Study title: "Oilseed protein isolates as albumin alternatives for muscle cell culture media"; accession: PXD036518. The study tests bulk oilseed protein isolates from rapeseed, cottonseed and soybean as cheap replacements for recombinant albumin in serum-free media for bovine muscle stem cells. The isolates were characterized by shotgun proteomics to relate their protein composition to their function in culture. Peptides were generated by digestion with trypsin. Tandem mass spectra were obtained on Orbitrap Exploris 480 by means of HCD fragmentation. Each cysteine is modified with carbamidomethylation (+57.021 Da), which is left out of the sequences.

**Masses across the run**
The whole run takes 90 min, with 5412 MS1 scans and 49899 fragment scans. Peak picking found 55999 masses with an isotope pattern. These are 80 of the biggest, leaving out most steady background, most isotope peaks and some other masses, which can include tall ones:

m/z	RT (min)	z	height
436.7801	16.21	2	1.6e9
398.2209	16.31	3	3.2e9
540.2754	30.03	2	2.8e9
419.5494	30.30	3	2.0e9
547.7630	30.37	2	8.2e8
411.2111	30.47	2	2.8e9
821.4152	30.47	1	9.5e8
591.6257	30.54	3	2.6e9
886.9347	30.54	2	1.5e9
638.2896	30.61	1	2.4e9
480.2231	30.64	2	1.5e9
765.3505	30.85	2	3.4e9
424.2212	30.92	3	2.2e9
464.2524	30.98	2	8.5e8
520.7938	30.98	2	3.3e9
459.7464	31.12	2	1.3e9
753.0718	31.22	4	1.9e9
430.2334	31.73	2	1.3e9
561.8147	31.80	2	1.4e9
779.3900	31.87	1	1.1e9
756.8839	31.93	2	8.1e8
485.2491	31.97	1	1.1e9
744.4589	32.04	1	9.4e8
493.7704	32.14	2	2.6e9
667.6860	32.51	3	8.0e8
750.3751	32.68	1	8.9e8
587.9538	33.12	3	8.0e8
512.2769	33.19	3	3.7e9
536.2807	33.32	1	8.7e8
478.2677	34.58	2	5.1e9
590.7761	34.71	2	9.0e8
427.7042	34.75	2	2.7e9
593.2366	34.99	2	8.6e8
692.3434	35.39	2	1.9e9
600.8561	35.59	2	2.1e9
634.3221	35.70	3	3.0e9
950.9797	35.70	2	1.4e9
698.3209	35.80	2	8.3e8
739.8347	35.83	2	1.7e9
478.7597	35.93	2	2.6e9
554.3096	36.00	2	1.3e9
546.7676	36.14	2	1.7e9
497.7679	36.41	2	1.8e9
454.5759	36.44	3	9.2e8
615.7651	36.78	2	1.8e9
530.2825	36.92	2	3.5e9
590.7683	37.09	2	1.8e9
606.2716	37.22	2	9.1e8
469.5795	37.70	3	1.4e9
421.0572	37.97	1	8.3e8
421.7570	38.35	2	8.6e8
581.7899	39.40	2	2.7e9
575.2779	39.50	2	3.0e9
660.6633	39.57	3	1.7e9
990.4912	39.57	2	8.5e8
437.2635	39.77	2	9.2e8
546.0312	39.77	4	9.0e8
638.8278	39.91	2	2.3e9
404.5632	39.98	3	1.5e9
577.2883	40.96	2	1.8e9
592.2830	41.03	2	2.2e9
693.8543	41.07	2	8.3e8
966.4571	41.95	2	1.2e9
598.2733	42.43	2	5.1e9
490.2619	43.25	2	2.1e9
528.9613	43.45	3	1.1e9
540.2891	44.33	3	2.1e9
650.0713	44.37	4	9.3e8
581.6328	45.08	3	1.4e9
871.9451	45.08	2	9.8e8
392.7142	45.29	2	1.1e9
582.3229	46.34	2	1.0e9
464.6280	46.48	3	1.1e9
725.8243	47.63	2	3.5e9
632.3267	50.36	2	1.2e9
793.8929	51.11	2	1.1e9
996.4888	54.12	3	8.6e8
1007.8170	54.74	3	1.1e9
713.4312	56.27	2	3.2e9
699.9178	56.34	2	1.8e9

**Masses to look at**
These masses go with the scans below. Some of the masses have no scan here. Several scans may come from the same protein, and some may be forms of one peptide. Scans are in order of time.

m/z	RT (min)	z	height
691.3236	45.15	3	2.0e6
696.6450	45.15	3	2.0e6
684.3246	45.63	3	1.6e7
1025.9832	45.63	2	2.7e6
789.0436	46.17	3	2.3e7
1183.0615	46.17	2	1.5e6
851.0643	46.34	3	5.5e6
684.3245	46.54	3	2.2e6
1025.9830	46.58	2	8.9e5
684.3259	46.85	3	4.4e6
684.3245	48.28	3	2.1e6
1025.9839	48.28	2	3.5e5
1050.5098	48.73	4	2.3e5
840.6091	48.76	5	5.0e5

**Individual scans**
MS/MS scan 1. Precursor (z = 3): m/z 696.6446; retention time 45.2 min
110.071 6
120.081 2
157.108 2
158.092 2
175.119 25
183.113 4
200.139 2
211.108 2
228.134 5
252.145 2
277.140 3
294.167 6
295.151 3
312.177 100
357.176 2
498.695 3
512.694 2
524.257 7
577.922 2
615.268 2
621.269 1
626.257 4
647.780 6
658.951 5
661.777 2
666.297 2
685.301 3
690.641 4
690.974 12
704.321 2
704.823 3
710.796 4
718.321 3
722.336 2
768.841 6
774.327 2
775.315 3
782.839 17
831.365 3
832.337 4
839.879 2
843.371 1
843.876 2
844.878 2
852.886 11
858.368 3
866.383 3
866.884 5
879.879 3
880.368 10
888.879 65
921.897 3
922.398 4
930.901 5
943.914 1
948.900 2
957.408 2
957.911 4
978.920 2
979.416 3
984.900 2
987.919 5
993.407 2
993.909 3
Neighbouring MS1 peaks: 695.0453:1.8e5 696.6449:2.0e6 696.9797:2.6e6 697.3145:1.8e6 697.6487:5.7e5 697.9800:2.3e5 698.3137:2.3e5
Possible sequences: unknown

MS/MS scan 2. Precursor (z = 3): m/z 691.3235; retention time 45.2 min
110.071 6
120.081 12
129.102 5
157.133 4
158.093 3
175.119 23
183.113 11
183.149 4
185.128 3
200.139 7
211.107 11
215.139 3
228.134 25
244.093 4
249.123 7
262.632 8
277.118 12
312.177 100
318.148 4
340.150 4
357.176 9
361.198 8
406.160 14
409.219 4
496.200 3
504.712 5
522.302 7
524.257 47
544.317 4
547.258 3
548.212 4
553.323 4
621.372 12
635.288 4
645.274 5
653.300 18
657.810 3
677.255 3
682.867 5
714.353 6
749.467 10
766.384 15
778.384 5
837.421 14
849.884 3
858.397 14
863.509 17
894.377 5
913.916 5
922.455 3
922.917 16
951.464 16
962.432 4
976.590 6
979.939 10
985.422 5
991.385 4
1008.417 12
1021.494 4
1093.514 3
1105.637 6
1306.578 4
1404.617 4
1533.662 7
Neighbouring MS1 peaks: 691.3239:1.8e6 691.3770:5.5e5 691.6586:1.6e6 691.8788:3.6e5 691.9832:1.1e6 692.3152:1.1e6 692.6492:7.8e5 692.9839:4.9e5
Possible sequences: unidentified

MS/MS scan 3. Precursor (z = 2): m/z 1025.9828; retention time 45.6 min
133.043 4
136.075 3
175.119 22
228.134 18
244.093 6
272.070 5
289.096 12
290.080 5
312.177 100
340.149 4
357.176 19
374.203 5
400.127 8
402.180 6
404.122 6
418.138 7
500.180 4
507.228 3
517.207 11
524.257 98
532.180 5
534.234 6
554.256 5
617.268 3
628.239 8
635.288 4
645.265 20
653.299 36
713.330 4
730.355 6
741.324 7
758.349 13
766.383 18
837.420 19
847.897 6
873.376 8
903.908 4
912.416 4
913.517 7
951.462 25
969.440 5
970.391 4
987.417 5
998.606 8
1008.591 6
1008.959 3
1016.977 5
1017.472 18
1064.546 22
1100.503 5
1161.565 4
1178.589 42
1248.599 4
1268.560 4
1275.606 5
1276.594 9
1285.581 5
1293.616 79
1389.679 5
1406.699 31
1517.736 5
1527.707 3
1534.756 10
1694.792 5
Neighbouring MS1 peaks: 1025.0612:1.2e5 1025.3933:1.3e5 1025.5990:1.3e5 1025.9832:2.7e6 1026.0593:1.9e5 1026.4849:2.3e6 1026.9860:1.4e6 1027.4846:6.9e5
Possible sequences:
- LNECQLN[+0.9840]NLNALEPDHR (almost certain)
Annotated peaks: y1 175.12, y2 312.18, y4 524.26, y5 653.30, y6 766.38, y7 837.42, y8 951.46, y9 1064.55, y10 1178.59, y11 1293.62, y12 1406.70, y13 1534.76, y14 1694.79, y14++ 847.90, y15++ 912.42, y16++ 969.44, b2 228.13, b3 357.18, b4 517.21, b5 645.27, b6 758.35, b7 873.38, b8 987.42, b9 1100.50, b11 1285.58, b13 1527.71, y4-NH3 507.23, y5-H2O 635.29, y10-NH3 1161.57, y11-H2O 1275.61, y11-NH3 1276.59, y12-NH3 1389.68, y13-NH3 1517.74, y15-NH3++ 903.91, b3-NH3 340.15, b4-NH3 500.18, b5-NH3 628.24, b6-NH3 741.32, b8-NH3 970.39, b11-NH3 1268.56, a5 617.27, a6 730.36, parent-H2O++ 1016.98, parent-NH3++ 1017.47, int(NE) 244.09, int(EC-H2O) 272.07, int(CQ) 289.10, int(EC) 290.08, int(ECQ-H2O) 400.13, int(CQL) 402.18, int(NEC) 404.12, int(ECQ) 418.14, int(NECQ) 532.18, imm C(cam) 133.04

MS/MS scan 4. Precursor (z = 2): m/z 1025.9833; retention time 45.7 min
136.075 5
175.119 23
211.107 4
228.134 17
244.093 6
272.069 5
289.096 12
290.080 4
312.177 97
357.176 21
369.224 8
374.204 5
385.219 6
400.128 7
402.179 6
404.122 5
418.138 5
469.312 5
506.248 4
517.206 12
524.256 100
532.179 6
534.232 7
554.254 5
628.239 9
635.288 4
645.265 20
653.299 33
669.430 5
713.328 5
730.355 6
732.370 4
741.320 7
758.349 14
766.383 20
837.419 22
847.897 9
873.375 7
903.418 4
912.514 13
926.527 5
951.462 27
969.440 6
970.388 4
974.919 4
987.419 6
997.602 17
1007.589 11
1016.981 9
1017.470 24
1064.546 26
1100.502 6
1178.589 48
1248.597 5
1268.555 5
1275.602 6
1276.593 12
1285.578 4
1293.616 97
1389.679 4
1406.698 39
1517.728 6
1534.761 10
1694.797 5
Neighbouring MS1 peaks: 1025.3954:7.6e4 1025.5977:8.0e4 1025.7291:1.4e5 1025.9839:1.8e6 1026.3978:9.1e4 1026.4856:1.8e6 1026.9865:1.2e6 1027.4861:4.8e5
Same precursor as scan 3 and at about the same time. Shared peaks include scan 3's y9, y10, y11, y12, y13, y14, y14++ and y16++.
Possible sequences:
- LNECQLN[+0.9840]NLNALEPDHR (almost certain)
Annotated peaks: y1 175.12, y2 312.18, y4 524.26, y5 653.30, y6 766.38, y7 837.42, y8 951.46, y9 1064.55, y10 1178.59, y11 1293.62, y12 1406.70, y13 1534.76, y14 1694.80, y14++ 847.90, y16++ 969.44, b2 228.13, b3 357.18, b4 517.21, b5 645.27, b6 758.35, b7 873.38, b8 987.42, b9 1100.50, b11 1285.58, y4-H2O 506.25, y5-H2O 635.29, y11-H2O 1275.60, y11-NH3 1276.59, y12-NH3 1389.68, y13-NH3 1517.73, y15-H2O++ 903.42, b2-NH3 211.11, b5-NH3 628.24, b6-NH3 741.32, b8-NH3 970.39, b11-NH3 1268.56, a6 730.36, parent-H2O++ 1016.98, parent-NH3++ 1017.47, int(NE) 244.09, int(EC-H2O) 272.07, int(CQ) 289.10, int(EC) 290.08, int(ECQ-H2O) 400.13, int(CQL) 402.18, int(NEC) 404.12, int(ECQ) 418.14, int(NECQ) 532.18

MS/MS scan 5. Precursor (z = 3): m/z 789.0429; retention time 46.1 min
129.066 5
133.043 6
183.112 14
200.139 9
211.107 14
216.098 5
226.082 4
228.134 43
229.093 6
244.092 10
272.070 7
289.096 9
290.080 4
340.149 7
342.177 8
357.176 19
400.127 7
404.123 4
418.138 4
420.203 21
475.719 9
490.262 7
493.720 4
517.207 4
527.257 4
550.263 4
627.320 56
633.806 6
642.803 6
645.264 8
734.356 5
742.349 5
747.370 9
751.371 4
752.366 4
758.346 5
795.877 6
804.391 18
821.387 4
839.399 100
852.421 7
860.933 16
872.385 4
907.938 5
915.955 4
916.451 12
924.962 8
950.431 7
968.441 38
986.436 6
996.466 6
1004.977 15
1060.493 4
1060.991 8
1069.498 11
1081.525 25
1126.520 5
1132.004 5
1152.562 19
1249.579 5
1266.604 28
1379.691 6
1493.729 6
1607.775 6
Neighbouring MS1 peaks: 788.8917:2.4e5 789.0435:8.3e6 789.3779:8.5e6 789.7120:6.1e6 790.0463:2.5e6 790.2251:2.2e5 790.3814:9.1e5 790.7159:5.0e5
Against scan 4, the neutral mass is about 314.15 Da heavier. Shared peaks include scan 4's b2, b3, b4, b5 and b6. Moved by the same mass, divided by the ion's charge: that scan's y11 to 1607.78 (y14 here), y14++ to 1004.98 (y17++ here), y16++ to 1126.52 (y19++ here).
Possible sequences:
- LNECQLNNLNALEPDHRVES (almost certain)
Annotated peaks: y4 490.26, y5 627.32, y6 742.35, y7 839.40, y7++ 420.20, y8 968.44, y9 1081.53, y10 1152.56, y11 1266.60, y11++ 633.81, y12 1379.69, y13 1493.73, y13++ 747.37, y14 1607.78, y14++ 804.39, y15++ 860.93, y16++ 924.96, y17++ 1004.98, y18++ 1069.50, y19++ 1126.52, b2 228.13, b3 357.18, b4 517.21, b5 645.26, b6 758.35, b7 872.39, b8 986.44, y7-H2O 821.39, y8-H2O 950.43, y8-H2O++ 475.72, y11-NH3 1249.58, y14-NH3++ 795.88, y15-NH3++ 852.42, y16-H2O++ 915.96, y16-NH3++ 916.45, y17-NH3++ 996.47, y18-H2O++ 1060.49, y18-NH3++ 1060.99, b2-NH3 211.11, b3-NH3 340.15, a2 200.14, int(NE-CO) 216.10, int(NE-H2O) 226.08, int(NN) 229.09, int(NE) 244.09, int(EC-H2O) 272.07, int(CQ) 289.10, int(EC) 290.08, int(LNN) 342.18, int(ECQ-H2O) 400.13, int(NEC) 404.12, int(ECQ) 418.14, int(PDHRVE) 734.36, imm C(cam) 133.04

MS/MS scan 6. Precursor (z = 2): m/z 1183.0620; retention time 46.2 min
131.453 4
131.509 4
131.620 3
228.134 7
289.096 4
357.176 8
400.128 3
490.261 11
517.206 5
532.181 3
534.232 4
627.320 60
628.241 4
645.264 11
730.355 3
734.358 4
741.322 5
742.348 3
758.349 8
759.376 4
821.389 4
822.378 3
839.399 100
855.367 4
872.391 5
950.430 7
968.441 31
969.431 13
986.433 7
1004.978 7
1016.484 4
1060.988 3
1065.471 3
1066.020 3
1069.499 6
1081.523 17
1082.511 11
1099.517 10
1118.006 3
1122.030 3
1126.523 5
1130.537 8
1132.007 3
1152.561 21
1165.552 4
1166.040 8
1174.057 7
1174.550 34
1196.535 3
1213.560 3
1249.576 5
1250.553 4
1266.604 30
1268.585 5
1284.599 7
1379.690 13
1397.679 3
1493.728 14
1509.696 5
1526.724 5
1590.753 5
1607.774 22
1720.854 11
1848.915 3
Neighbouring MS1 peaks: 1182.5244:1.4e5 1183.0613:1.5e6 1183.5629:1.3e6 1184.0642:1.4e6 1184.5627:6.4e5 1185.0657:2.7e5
Same neutral mass as scan 5, at another charge and at about the same time. The peaks in common include that scan's y10, y11, y12, y13, y14, y17++, y18++ and y19++.
Possible sequences:
- LNECQLNNLNALEPDHRVES (almost certain)
Annotated peaks: y4 490.26, y5 627.32, y6 742.35, y7 839.40, y8 968.44, y9 1081.52, y10 1152.56, y11 1266.60, y12 1379.69, y13 1493.73, y14 1607.77, y15 1720.85, y16 1848.92, y17++ 1004.98, y18++ 1069.50, y19++ 1126.52, b2 228.13, b3 357.18, b4 517.21, b5 645.26, b6 758.35, b7 872.39, b8 986.43, b9 1099.52, b10 1213.56, b11 1284.60, b12 1397.68, b13 1526.72, b17++ 1016.48, b18++ 1066.02, b19++ 1130.54, y7-H2O 821.39, y7-NH3 822.38, y8-H2O 950.43, y11-NH3 1249.58, y14-NH3 1590.75, y18-NH3++ 1060.99, y19-NH3++ 1118.01, b5-NH3 628.24, b6-NH3 741.32, b7-NH3 855.37, b10-NH3 1196.54, b13-NH3 1509.70, b19-NH3++ 1122.03, a6 730.36, parent-H2O++ 1174.06, parent-NH3++ 1174.55, int(CQ) 289.10, int(NECQ) 532.18, int(PDHRVE) 734.36

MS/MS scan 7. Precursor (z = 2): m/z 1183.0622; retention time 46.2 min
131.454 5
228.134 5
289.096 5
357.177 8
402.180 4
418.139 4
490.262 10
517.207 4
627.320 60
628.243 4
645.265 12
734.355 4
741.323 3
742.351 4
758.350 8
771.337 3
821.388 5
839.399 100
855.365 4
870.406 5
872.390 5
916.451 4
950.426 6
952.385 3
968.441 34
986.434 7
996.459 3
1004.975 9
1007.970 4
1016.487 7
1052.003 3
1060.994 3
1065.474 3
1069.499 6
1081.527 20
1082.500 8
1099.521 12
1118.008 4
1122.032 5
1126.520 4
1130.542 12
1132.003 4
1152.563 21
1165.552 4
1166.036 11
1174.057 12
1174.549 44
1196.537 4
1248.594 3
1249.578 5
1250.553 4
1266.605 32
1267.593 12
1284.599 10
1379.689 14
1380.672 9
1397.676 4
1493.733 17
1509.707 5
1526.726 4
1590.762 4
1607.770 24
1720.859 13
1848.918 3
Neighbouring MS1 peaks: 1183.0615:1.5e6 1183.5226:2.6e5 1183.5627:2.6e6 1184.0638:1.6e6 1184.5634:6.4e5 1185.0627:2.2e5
Same precursor as scan 6 and at about the same time. Recurring here: that scan's y12, y13, y14, y15, y16, y17++, y18++ and y19++.
Possible sequences:
- LNECQLNNLNALEPDHRVES (almost certain)
Annotated peaks: y4 490.26, y5 627.32, y6 742.35, y7 839.40, y8 968.44, y9 1081.53, y10 1152.56, y11 1266.61, y12 1379.69, y13 1493.73, y14 1607.77, y15 1720.86, y16 1848.92, y17++ 1004.98, y18++ 1069.50, y19++ 1126.52, b2 228.13, b3 357.18, b4 517.21, b5 645.27, b6 758.35, b7 872.39, b8 986.43, b9 1099.52, b11 1284.60, b12 1397.68, b13 1526.73, b17++ 1016.49, b19++ 1130.54, y7-H2O 821.39, y8-H2O 950.43, y11-H2O 1248.59, y11-NH3 1249.58, y14-NH3 1590.76, y16-NH3++ 916.45, y17-NH3++ 996.46, y18-NH3++ 1060.99, y19-NH3++ 1118.01, b5-NH3 628.24, b6-NH3 741.32, b7-NH3 855.37, b9-NH3 1082.50, b10-NH3 1196.54, b13-NH3 1509.71, b17-NH3++ 1007.97, b19-NH3++ 1122.03, parent-H2O++ 1174.06, parent-NH3++ 1174.55, int(CQ) 289.10, int(CQL) 402.18, int(ECQ) 418.14, int(PDHRVE) 734.36

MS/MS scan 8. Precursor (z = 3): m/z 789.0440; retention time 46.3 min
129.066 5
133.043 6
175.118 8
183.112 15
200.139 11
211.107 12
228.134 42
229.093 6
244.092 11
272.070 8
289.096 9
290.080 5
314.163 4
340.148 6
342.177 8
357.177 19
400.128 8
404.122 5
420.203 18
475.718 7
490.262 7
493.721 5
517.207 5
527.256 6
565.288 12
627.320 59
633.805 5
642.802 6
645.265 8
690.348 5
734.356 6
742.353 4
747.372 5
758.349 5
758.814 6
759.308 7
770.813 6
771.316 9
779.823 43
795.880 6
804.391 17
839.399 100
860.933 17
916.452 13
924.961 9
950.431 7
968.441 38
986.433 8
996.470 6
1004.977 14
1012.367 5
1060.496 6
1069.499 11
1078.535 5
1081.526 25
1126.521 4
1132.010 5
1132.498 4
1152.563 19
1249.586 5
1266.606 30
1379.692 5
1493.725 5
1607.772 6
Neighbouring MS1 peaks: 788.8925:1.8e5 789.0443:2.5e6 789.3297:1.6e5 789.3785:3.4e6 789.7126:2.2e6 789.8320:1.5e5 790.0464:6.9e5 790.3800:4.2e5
Same neutral mass as scan 7, in a different charge state and at about the same time. The peaks in common include scan 7's y10, y11, y12, y13, y14, y17++, y18++ and y19++.
Possible sequences:
- LNECQLNNLNALEPDHRVES (almost certain)
Annotated peaks: y4 490.26, y5 627.32, y5++ 314.16, y6 742.35, y7 839.40, y7++ 420.20, y8 968.44, y9 1081.53, y10 1152.56, y11 1266.61, y11++ 633.81, y12 1379.69, y12++ 690.35, y13 1493.73, y13++ 747.37, y14 1607.77, y14++ 804.39, y15++ 860.93, y16++ 924.96, y17++ 1004.98, y18++ 1069.50, y19++ 1126.52, b2 228.13, b3 357.18, b4 517.21, b5 645.27, b6 758.35, b8 986.43, y8-H2O 950.43, y8-H2O++ 475.72, y11-NH3 1249.59, y14-NH3++ 795.88, y16-NH3++ 916.45, y17-NH3++ 996.47, y18-H2O++ 1060.50, b2-NH3 211.11, b3-NH3 340.15, a2 200.14, int(NN) 229.09, int(NE) 244.09, int(EC-H2O) 272.07, int(CQ) 289.10, int(EC) 290.08, int(LNN) 342.18, int(NEC) 404.12, int(PDHRVE) 734.36, imm C(cam) 133.04

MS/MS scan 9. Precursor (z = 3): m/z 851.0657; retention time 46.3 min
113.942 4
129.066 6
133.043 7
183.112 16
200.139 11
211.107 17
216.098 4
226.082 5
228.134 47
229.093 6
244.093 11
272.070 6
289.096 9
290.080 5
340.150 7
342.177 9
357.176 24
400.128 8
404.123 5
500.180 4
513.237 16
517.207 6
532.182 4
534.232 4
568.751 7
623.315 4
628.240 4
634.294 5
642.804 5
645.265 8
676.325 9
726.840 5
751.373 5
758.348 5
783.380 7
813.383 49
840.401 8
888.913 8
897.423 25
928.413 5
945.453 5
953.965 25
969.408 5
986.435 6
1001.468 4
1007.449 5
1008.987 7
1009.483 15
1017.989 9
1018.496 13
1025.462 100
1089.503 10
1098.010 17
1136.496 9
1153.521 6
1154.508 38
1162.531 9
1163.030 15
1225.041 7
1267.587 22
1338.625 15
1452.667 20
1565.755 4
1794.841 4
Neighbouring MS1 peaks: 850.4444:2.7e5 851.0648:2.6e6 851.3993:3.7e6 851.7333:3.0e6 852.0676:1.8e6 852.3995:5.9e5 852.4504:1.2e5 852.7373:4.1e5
Relative to scan 8, this peptide measures about 186.07 Da heavier. Recurring here: that scan's b2, b3, b4, b5, b6 and b8. Moved by the same mass, divided by the ion's charge: scan 8's y4 to 676.33 (y6 here), y5 to 813.38 (y7 here), y6 to 928.41 (y8 here), y7 to 1025.46 (y9 here), y7++ to 513.24 (y9++ here).
Possible sequences:
- LNECQLNNLNALEPDHRVESEG (almost certain)
Annotated peaks: y6 676.33, y7 813.38, y8 928.41, y9 1025.46, y9++ 513.24, y10 1154.51, y11 1267.59, y11++ 634.29, y12 1338.63, y13 1452.67, y13++ 726.84, y14 1565.76, y14++ 783.38, y15++ 840.40, y16++ 897.42, y17++ 953.97, y18++ 1017.99, y19++ 1098.01, y20++ 1162.53, b2 228.13, b3 357.18, b4 517.21, b5 645.27, b6 758.35, b8 986.44, y9-H2O 1007.45, y10-H2O 1136.50, y10-H2O++ 568.75, y16-NH3++ 888.91, y17-NH3++ 945.45, y18-H2O++ 1008.99, y18-NH3++ 1009.48, y19-NH3++ 1089.50, y20-H2O++ 1153.52, b2-NH3 211.11, b3-NH3 340.15, b4-NH3 500.18, b5-NH3 628.24, b8-NH3 969.41, a2 200.14, int(NE-CO) 216.10, int(NE-H2O) 226.08, int(NN) 229.09, int(NE) 244.09, int(EC-H2O) 272.07, int(CQ) 289.10, int(EC) 290.08, int(LNN) 342.18, int(NEC) 404.12, int(NECQ) 532.18, imm C(cam) 133.04, y18++ M+1 1018.50, y20++ M+1 1163.03

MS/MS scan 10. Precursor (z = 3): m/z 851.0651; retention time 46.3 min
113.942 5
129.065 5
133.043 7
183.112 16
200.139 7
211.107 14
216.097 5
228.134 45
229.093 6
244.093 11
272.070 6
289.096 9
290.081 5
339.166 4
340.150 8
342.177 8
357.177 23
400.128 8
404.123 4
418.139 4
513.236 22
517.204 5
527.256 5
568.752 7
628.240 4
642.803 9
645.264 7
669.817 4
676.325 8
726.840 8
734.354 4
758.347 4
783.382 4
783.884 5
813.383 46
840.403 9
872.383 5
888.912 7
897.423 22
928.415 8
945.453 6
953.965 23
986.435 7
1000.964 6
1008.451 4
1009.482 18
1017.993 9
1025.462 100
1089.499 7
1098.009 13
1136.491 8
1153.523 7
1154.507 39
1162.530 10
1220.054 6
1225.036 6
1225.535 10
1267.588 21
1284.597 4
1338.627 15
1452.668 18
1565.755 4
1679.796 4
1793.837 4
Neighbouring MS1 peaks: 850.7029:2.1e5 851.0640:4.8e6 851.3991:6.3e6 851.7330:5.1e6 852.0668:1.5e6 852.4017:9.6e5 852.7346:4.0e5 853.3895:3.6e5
The same precursor as scan 9 and at about the same time. Recurring here: scan 9's y14, y14++, y15++, y16++, y17++, y18++, y19++ and y20++.
Possible sequences:
- LNECQLNNLNALEPDHRVESEG (almost certain)
Annotated peaks: y6 676.33, y7 813.38, y8 928.42, y9 1025.46, y9++ 513.24, y10 1154.51, y11 1267.59, y12 1338.63, y12++ 669.82, y13 1452.67, y13++ 726.84, y14 1565.76, y14++ 783.38, y15 1679.80, y15++ 840.40, y16 1793.84, y16++ 897.42, y17++ 953.97, y18++ 1017.99, y19++ 1098.01, y20++ 1162.53, b2 228.13, b3 357.18, b4 517.20, b5 645.26, b6 758.35, b7 872.38, b8 986.44, b11 1284.60, y10-H2O 1136.49, y10-H2O++ 568.75, y16-NH3++ 888.91, y17-NH3++ 945.45, y18-NH3++ 1009.48, y19-NH3++ 1089.50, y20-H2O++ 1153.52, b2-NH3 211.11, b3-H2O 339.17, b3-NH3 340.15, b5-NH3 628.24, a2 200.14, int(NE-CO) 216.10, int(NN) 229.09, int(NE) 244.09, int(EC-H2O) 272.07, int(CQ) 289.10, int(EC) 290.08, int(LNN) 342.18, int(ECQ-H2O) 400.13, int(NEC) 404.12, int(ECQ) 418.14, int(PDHRVE) 734.35, imm C(cam) 133.04, y14++ M+1 783.88

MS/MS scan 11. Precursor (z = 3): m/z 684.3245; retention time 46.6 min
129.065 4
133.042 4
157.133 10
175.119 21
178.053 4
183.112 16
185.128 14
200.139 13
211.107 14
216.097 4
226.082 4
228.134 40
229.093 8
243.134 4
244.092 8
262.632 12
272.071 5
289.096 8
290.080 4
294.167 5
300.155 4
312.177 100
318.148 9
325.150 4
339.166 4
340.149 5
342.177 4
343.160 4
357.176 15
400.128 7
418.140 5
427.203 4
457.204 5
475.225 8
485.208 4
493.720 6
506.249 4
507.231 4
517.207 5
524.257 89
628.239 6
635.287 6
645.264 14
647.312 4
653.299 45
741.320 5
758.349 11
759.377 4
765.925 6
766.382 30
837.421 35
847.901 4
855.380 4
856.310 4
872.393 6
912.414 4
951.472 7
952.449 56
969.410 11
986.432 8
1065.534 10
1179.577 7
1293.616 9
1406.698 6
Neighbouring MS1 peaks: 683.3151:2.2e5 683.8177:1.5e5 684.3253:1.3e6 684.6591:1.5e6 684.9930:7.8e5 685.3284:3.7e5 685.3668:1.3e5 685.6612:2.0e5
Same neutral mass as scan 4, at another charge. A modification may sit on another residue here, which would move the fragments between the two sites. Recurring here: scan 4's y2, y4, y5, y6, y7, y11, y12 and y14++.
Possible sequences:
- LNECQLNNLN[+0.9840]ALEPDHR (almost certain)
Annotated peaks: y1 175.12, y2 312.18, y3 427.20, y4 524.26, y4++ 262.63, y5 653.30, y6 766.38, y7 837.42, y8 952.45, y9 1065.53, y10 1179.58, y11 1293.62, y11++ 647.31, y12 1406.70, y14++ 847.90, y15++ 912.41, b2 228.13, b3 357.18, b4 517.21, b5 645.26, b6 758.35, b7 872.39, b8 986.43, y2-H2O 294.17, y4-H2O 506.25, y4-NH3 507.23, y5-H2O 635.29, y5-H2O++ 318.15, y13-NH3++ 759.38, b2-NH3 211.11, b3-H2O 339.17, b3-NH3 340.15, b5-NH3 628.24, b6-NH3 741.32, b8-NH3 969.41, a2 200.14, int(AL-CO) 157.13, int(AL) 185.13, int(NE-CO) 216.10, int(NE-H2O) 226.08, int(NN) 229.09, int(LE) 243.13, int(NE) 244.09, int(EC-H2O) 272.07, int(CQ) 289.10, int(EC) 290.08, int(LN[+0.9840]A) 300.16, int(LNN) 342.18, int(NLN[+0.9840]) 343.16, int(ECQ-H2O) 400.13, int(ECQ) 418.14, int(NNLN[+0.9840]) 457.20, imm C(cam) 133.04

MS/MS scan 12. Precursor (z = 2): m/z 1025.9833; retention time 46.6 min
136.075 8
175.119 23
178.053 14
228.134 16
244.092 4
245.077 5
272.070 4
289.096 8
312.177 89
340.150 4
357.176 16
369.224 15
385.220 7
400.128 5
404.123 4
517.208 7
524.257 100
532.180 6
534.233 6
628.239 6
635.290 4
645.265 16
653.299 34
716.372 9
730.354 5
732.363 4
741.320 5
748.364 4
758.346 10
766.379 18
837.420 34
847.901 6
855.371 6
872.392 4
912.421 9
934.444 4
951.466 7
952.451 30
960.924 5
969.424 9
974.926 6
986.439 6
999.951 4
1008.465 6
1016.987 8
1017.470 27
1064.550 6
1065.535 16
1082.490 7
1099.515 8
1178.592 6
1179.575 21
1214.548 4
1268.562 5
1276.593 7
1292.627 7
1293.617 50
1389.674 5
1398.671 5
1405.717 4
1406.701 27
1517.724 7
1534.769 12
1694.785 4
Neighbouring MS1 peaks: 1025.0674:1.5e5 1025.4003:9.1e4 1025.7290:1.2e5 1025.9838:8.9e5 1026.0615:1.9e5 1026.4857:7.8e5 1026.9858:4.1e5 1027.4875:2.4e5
The same precursor as scan 4. A modification may sit on another residue here, which would move the fragments between the two sites. Recurring here: that scan's y5, y6, y7, y11, y12, y13, y14 and y14++.
Possible sequences:
- LNECQLNNLN[+0.9840]ALEPDHR (almost certain)
Annotated peaks: y1 175.12, y2 312.18, y4 524.26, y5 653.30, y6 766.38, y7 837.42, y8 952.45, y9 1065.54, y10 1179.58, y11 1293.62, y12 1406.70, y13 1534.77, y14 1694.79, y14++ 847.90, y15++ 912.42, b2 228.13, b3 357.18, b4 517.21, b5 645.27, b6 758.35, b7 872.39, b8 986.44, b9 1099.52, b10 1214.55, b12 1398.67, y5-H2O 635.29, y6-H2O 748.36, y8-H2O 934.44, y11-NH3 1276.59, y12-NH3 1389.67, y13-NH3 1517.72, y16-NH3++ 960.92, b3-NH3 340.15, b5-NH3 628.24, b6-NH3 741.32, b7-NH3 855.37, b9-NH3 1082.49, b11-NH3 1268.56, a6 730.35, parent-H2O++ 1016.99, parent-NH3++ 1017.47, int(NE) 244.09, int(CQ) 289.10, int(NEC) 404.12, int(NECQ) 532.18

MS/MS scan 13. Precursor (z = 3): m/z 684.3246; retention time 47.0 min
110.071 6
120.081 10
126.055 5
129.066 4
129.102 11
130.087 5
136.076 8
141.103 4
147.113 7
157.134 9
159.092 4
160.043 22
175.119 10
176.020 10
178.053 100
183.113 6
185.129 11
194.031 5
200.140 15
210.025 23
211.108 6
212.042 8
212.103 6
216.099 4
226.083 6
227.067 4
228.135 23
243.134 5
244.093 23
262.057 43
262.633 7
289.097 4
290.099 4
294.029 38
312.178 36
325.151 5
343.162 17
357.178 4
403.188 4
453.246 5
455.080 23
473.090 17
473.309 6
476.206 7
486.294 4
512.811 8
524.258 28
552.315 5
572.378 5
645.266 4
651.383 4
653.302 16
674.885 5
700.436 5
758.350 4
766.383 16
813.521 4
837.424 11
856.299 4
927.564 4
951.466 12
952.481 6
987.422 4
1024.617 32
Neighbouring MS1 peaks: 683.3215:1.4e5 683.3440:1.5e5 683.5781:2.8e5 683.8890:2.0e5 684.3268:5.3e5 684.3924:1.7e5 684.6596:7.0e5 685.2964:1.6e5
Same neutral mass as scan 4, at another charge. Recurring here: that scan's b8, y1, y2, y4, y5, y6, y7 and y8.
Possible sequences:
- LNECQLN[+0.9840]NLNALEPDHR (about even)
- LNECQLNN[+0.9840]LNALEPDHR (about even)
The site of the modification is ambiguous.
Annotated peaks, taking the likeliest candidate: y1 175.12, y2 312.18, y4 524.26, y4++ 262.63, y5 653.30, y6 766.38, y7 837.42, y8 951.47, b2 228.14, b3 357.18, b5 645.27, b6 758.35, b8 987.42, b2-NH3 211.11, a2 200.14, int(LN[+0.9840]N) 343.16, imm H 110.07

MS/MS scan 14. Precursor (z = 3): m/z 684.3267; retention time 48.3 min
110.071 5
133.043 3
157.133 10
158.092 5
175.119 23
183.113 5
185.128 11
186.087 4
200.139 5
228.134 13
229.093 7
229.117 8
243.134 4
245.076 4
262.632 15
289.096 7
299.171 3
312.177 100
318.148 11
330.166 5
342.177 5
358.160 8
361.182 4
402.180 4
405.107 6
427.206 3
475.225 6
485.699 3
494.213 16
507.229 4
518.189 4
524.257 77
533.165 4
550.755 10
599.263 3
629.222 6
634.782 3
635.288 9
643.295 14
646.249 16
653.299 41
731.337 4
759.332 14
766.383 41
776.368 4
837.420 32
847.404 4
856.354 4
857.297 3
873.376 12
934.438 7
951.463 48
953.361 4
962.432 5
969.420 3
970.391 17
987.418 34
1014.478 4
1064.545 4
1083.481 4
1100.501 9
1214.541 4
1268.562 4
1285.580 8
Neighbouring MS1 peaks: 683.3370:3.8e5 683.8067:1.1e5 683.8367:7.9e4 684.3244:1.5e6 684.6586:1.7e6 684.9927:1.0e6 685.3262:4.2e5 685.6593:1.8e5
The same neutral mass as scan 4, at another charge, but 3 min later. A modification may sit on another residue here, which would move the fragments between the two sites. The peaks in common include that scan's y1, y2, y4, y5, y6, y7, y8 and y9.
Possible sequences:
- LN[+0.9840]ECQLNNLNALEPDHR (highly likely)
Annotated peaks: y1 175.12, y2 312.18, y3 427.21, y4 524.26, y4++ 262.63, y5 653.30, y6 766.38, y7 837.42, y8 951.46, y9 1064.55, y14++ 847.40, b2 229.12, b3 358.16, b4 518.19, b5 646.25, b6 759.33, b7 873.38, b8 987.42, b9 1100.50, b10 1214.54, b11 1285.58, y1-NH3 158.09, y4-NH3 507.23, y5-H2O 635.29, y5-H2O++ 318.15, y8-NH3 934.44, b5-NH3 629.22, b7-NH3 856.35, b8-NH3 970.39, b9-NH3 1083.48, b11-NH3 1268.56, a3 330.17, a6 731.34, int(AL-CO) 157.13, int(AL) 185.13, int(NA) 186.09, int(LN-CO) 200.14, int(LN) 228.13, int(NN) 229.09, int(LE) 243.13, int(N[+0.9840]E) 245.08, int(CQ) 289.10, int(LNA) 299.17, int(LNN) 342.18, int(CQL) 402.18, int(N[+0.9840]EC) 405.11, int(N[+0.9840]ECQ) 533.17, imm H 110.07, imm C(cam) 133.04

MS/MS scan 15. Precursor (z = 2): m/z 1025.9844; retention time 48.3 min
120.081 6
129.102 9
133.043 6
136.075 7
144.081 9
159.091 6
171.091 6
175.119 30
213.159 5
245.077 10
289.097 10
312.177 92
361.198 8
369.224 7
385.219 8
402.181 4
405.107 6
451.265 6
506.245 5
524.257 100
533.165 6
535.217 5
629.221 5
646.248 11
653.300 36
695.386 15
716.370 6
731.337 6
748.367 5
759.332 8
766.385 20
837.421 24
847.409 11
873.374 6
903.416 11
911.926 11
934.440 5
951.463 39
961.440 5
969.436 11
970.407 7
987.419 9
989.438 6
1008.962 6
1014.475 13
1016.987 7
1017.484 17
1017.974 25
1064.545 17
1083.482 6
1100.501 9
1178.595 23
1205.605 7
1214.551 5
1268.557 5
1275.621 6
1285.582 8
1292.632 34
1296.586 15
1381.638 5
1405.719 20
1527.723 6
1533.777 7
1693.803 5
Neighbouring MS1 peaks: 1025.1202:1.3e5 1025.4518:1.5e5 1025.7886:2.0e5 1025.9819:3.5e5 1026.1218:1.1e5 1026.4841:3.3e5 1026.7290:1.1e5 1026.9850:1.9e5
The same precursor as scan 4, but 3 min later. A modification may sit on another residue here, which would move the fragments between the two sites. Recurring here: that scan's y4, y5, y6, y7, y8, y9, y10 and y16++.
Possible sequences:
- LN[+0.9840]ECQLNNLNALEPDHR (almost certain)
Annotated peaks: y1 175.12, y2 312.18, y4 524.26, y5 653.30, y6 766.39, y7 837.42, y8 951.46, y9 1064.55, y10 1178.60, y11 1292.63, y12 1405.72, y13 1533.78, y14 1693.80, y14++ 847.41, y15++ 911.93, y16++ 969.44, b5 646.25, b6 759.33, b7 873.37, b8 987.42, b9 1100.50, b10 1214.55, b11 1285.58, b13 1527.72, y4-H2O 506.25, y6-H2O 748.37, y8-NH3 934.44, y15-NH3++ 903.42, b5-NH3 629.22, b9-NH3 1083.48, b11-NH3 1268.56, b12-NH3 1381.64, a6 731.34, parent-H2O++ 1016.99, int(N[+0.9840]E) 245.08, int(CQ) 289.10, int(CQL) 402.18, int(N[+0.9840]EC) 405.11, int(N[+0.9840]ECQ) 533.17, imm C(cam) 133.04, parent-H2O++ M+1 1017.48

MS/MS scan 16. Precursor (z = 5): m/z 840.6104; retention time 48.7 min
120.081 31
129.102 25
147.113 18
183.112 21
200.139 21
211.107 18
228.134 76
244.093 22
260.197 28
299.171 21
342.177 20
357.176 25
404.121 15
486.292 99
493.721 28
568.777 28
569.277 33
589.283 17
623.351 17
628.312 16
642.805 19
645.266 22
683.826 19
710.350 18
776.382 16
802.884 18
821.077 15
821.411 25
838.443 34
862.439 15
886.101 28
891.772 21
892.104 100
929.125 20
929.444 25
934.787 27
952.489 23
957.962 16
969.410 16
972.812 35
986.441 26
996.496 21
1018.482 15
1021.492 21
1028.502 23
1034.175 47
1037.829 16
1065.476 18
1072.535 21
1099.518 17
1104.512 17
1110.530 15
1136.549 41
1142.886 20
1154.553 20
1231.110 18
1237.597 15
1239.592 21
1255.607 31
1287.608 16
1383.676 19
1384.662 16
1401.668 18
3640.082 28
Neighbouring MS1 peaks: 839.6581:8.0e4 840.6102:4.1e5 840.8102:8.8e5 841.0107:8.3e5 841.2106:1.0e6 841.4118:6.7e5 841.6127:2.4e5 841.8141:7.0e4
Against scan 9, this peptide measures about 1647.84 Da heavier. The peaks in common include scan 9's b2, b3, b5 and b8.
Possible sequences:
- LNECQLNNLNALEPDHRVESEGGLIQTW[+15.9949]NSQHPELK (highly likely)
Annotated peaks: y1 147.11, y2 260.20, y4 486.29, y5 623.35, y7 838.44, y8 952.49, y9 1154.55, y10 1255.61, y10++ 628.31, y11 1383.68, y15++ 862.44, y21++ 1231.11, y21+++ 821.08, y23+++ 891.77, y24++ 1401.67, y24+++ 934.79, y27+++ 1034.18, b2 228.13, b3 357.18, b5 645.27, b8 986.44, b9 1099.52, y1-H2O 129.10, y7-NH3 821.41, y9-H2O 1136.55, y9-H2O++ 568.78, y10-H2O 1237.60, y11-NH3++ 683.83, b2-NH3 211.11, b8-NH3 969.41, a2 200.14, int(NE) 244.09, int(LNA) 299.17, int(LNN) 342.18, int(NEC) 404.12, y9-H2O++ M+1 569.28

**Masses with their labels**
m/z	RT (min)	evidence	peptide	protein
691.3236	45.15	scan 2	unknown	-
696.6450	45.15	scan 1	unknown	-
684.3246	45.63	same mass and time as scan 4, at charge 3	LNECQLN[+0.9840]NLNALEPDHR	GY4
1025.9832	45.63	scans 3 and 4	LNECQLN[+0.9840]NLNALEPDHR	GY4
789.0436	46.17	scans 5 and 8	LNECQLNNLNALEPDHRVES	GY4
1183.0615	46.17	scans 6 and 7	LNECQLNNLNALEPDHRVES	GY4
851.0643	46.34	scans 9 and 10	LNECQLNNLNALEPDHRVESEG	GY4
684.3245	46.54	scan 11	LNECQLNNLN[+0.9840]ALEPDHR	GY4
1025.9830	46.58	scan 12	LNECQLNNLN[+0.9840]ALEPDHR	GY4
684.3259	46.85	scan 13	LNECQLN[+0.9840]NLNALEPDHR (site uncertain)	GY4
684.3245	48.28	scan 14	LN[+0.9840]ECQLNNLNALEPDHR	GY4
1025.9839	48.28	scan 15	LN[+0.9840]ECQLNNLNALEPDHR	GY4
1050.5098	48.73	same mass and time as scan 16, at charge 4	LNECQLNNLNALEPDHRVESEGGLIQTW[+15.9949]NSQHPELK	GY4
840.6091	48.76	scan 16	LNECQLNNLNALEPDHRVESEGGLIQTW[+15.9949]NSQHPELK	GY4

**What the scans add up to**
- Scans 3, 4, 5, 6, 7, 8, 9, 10, 11, 12, 13, 14, 15 and 16: 4 peptides of Glycinin G4 (GY4, P02858). These scans cover residues 29-64 of its 563 residues.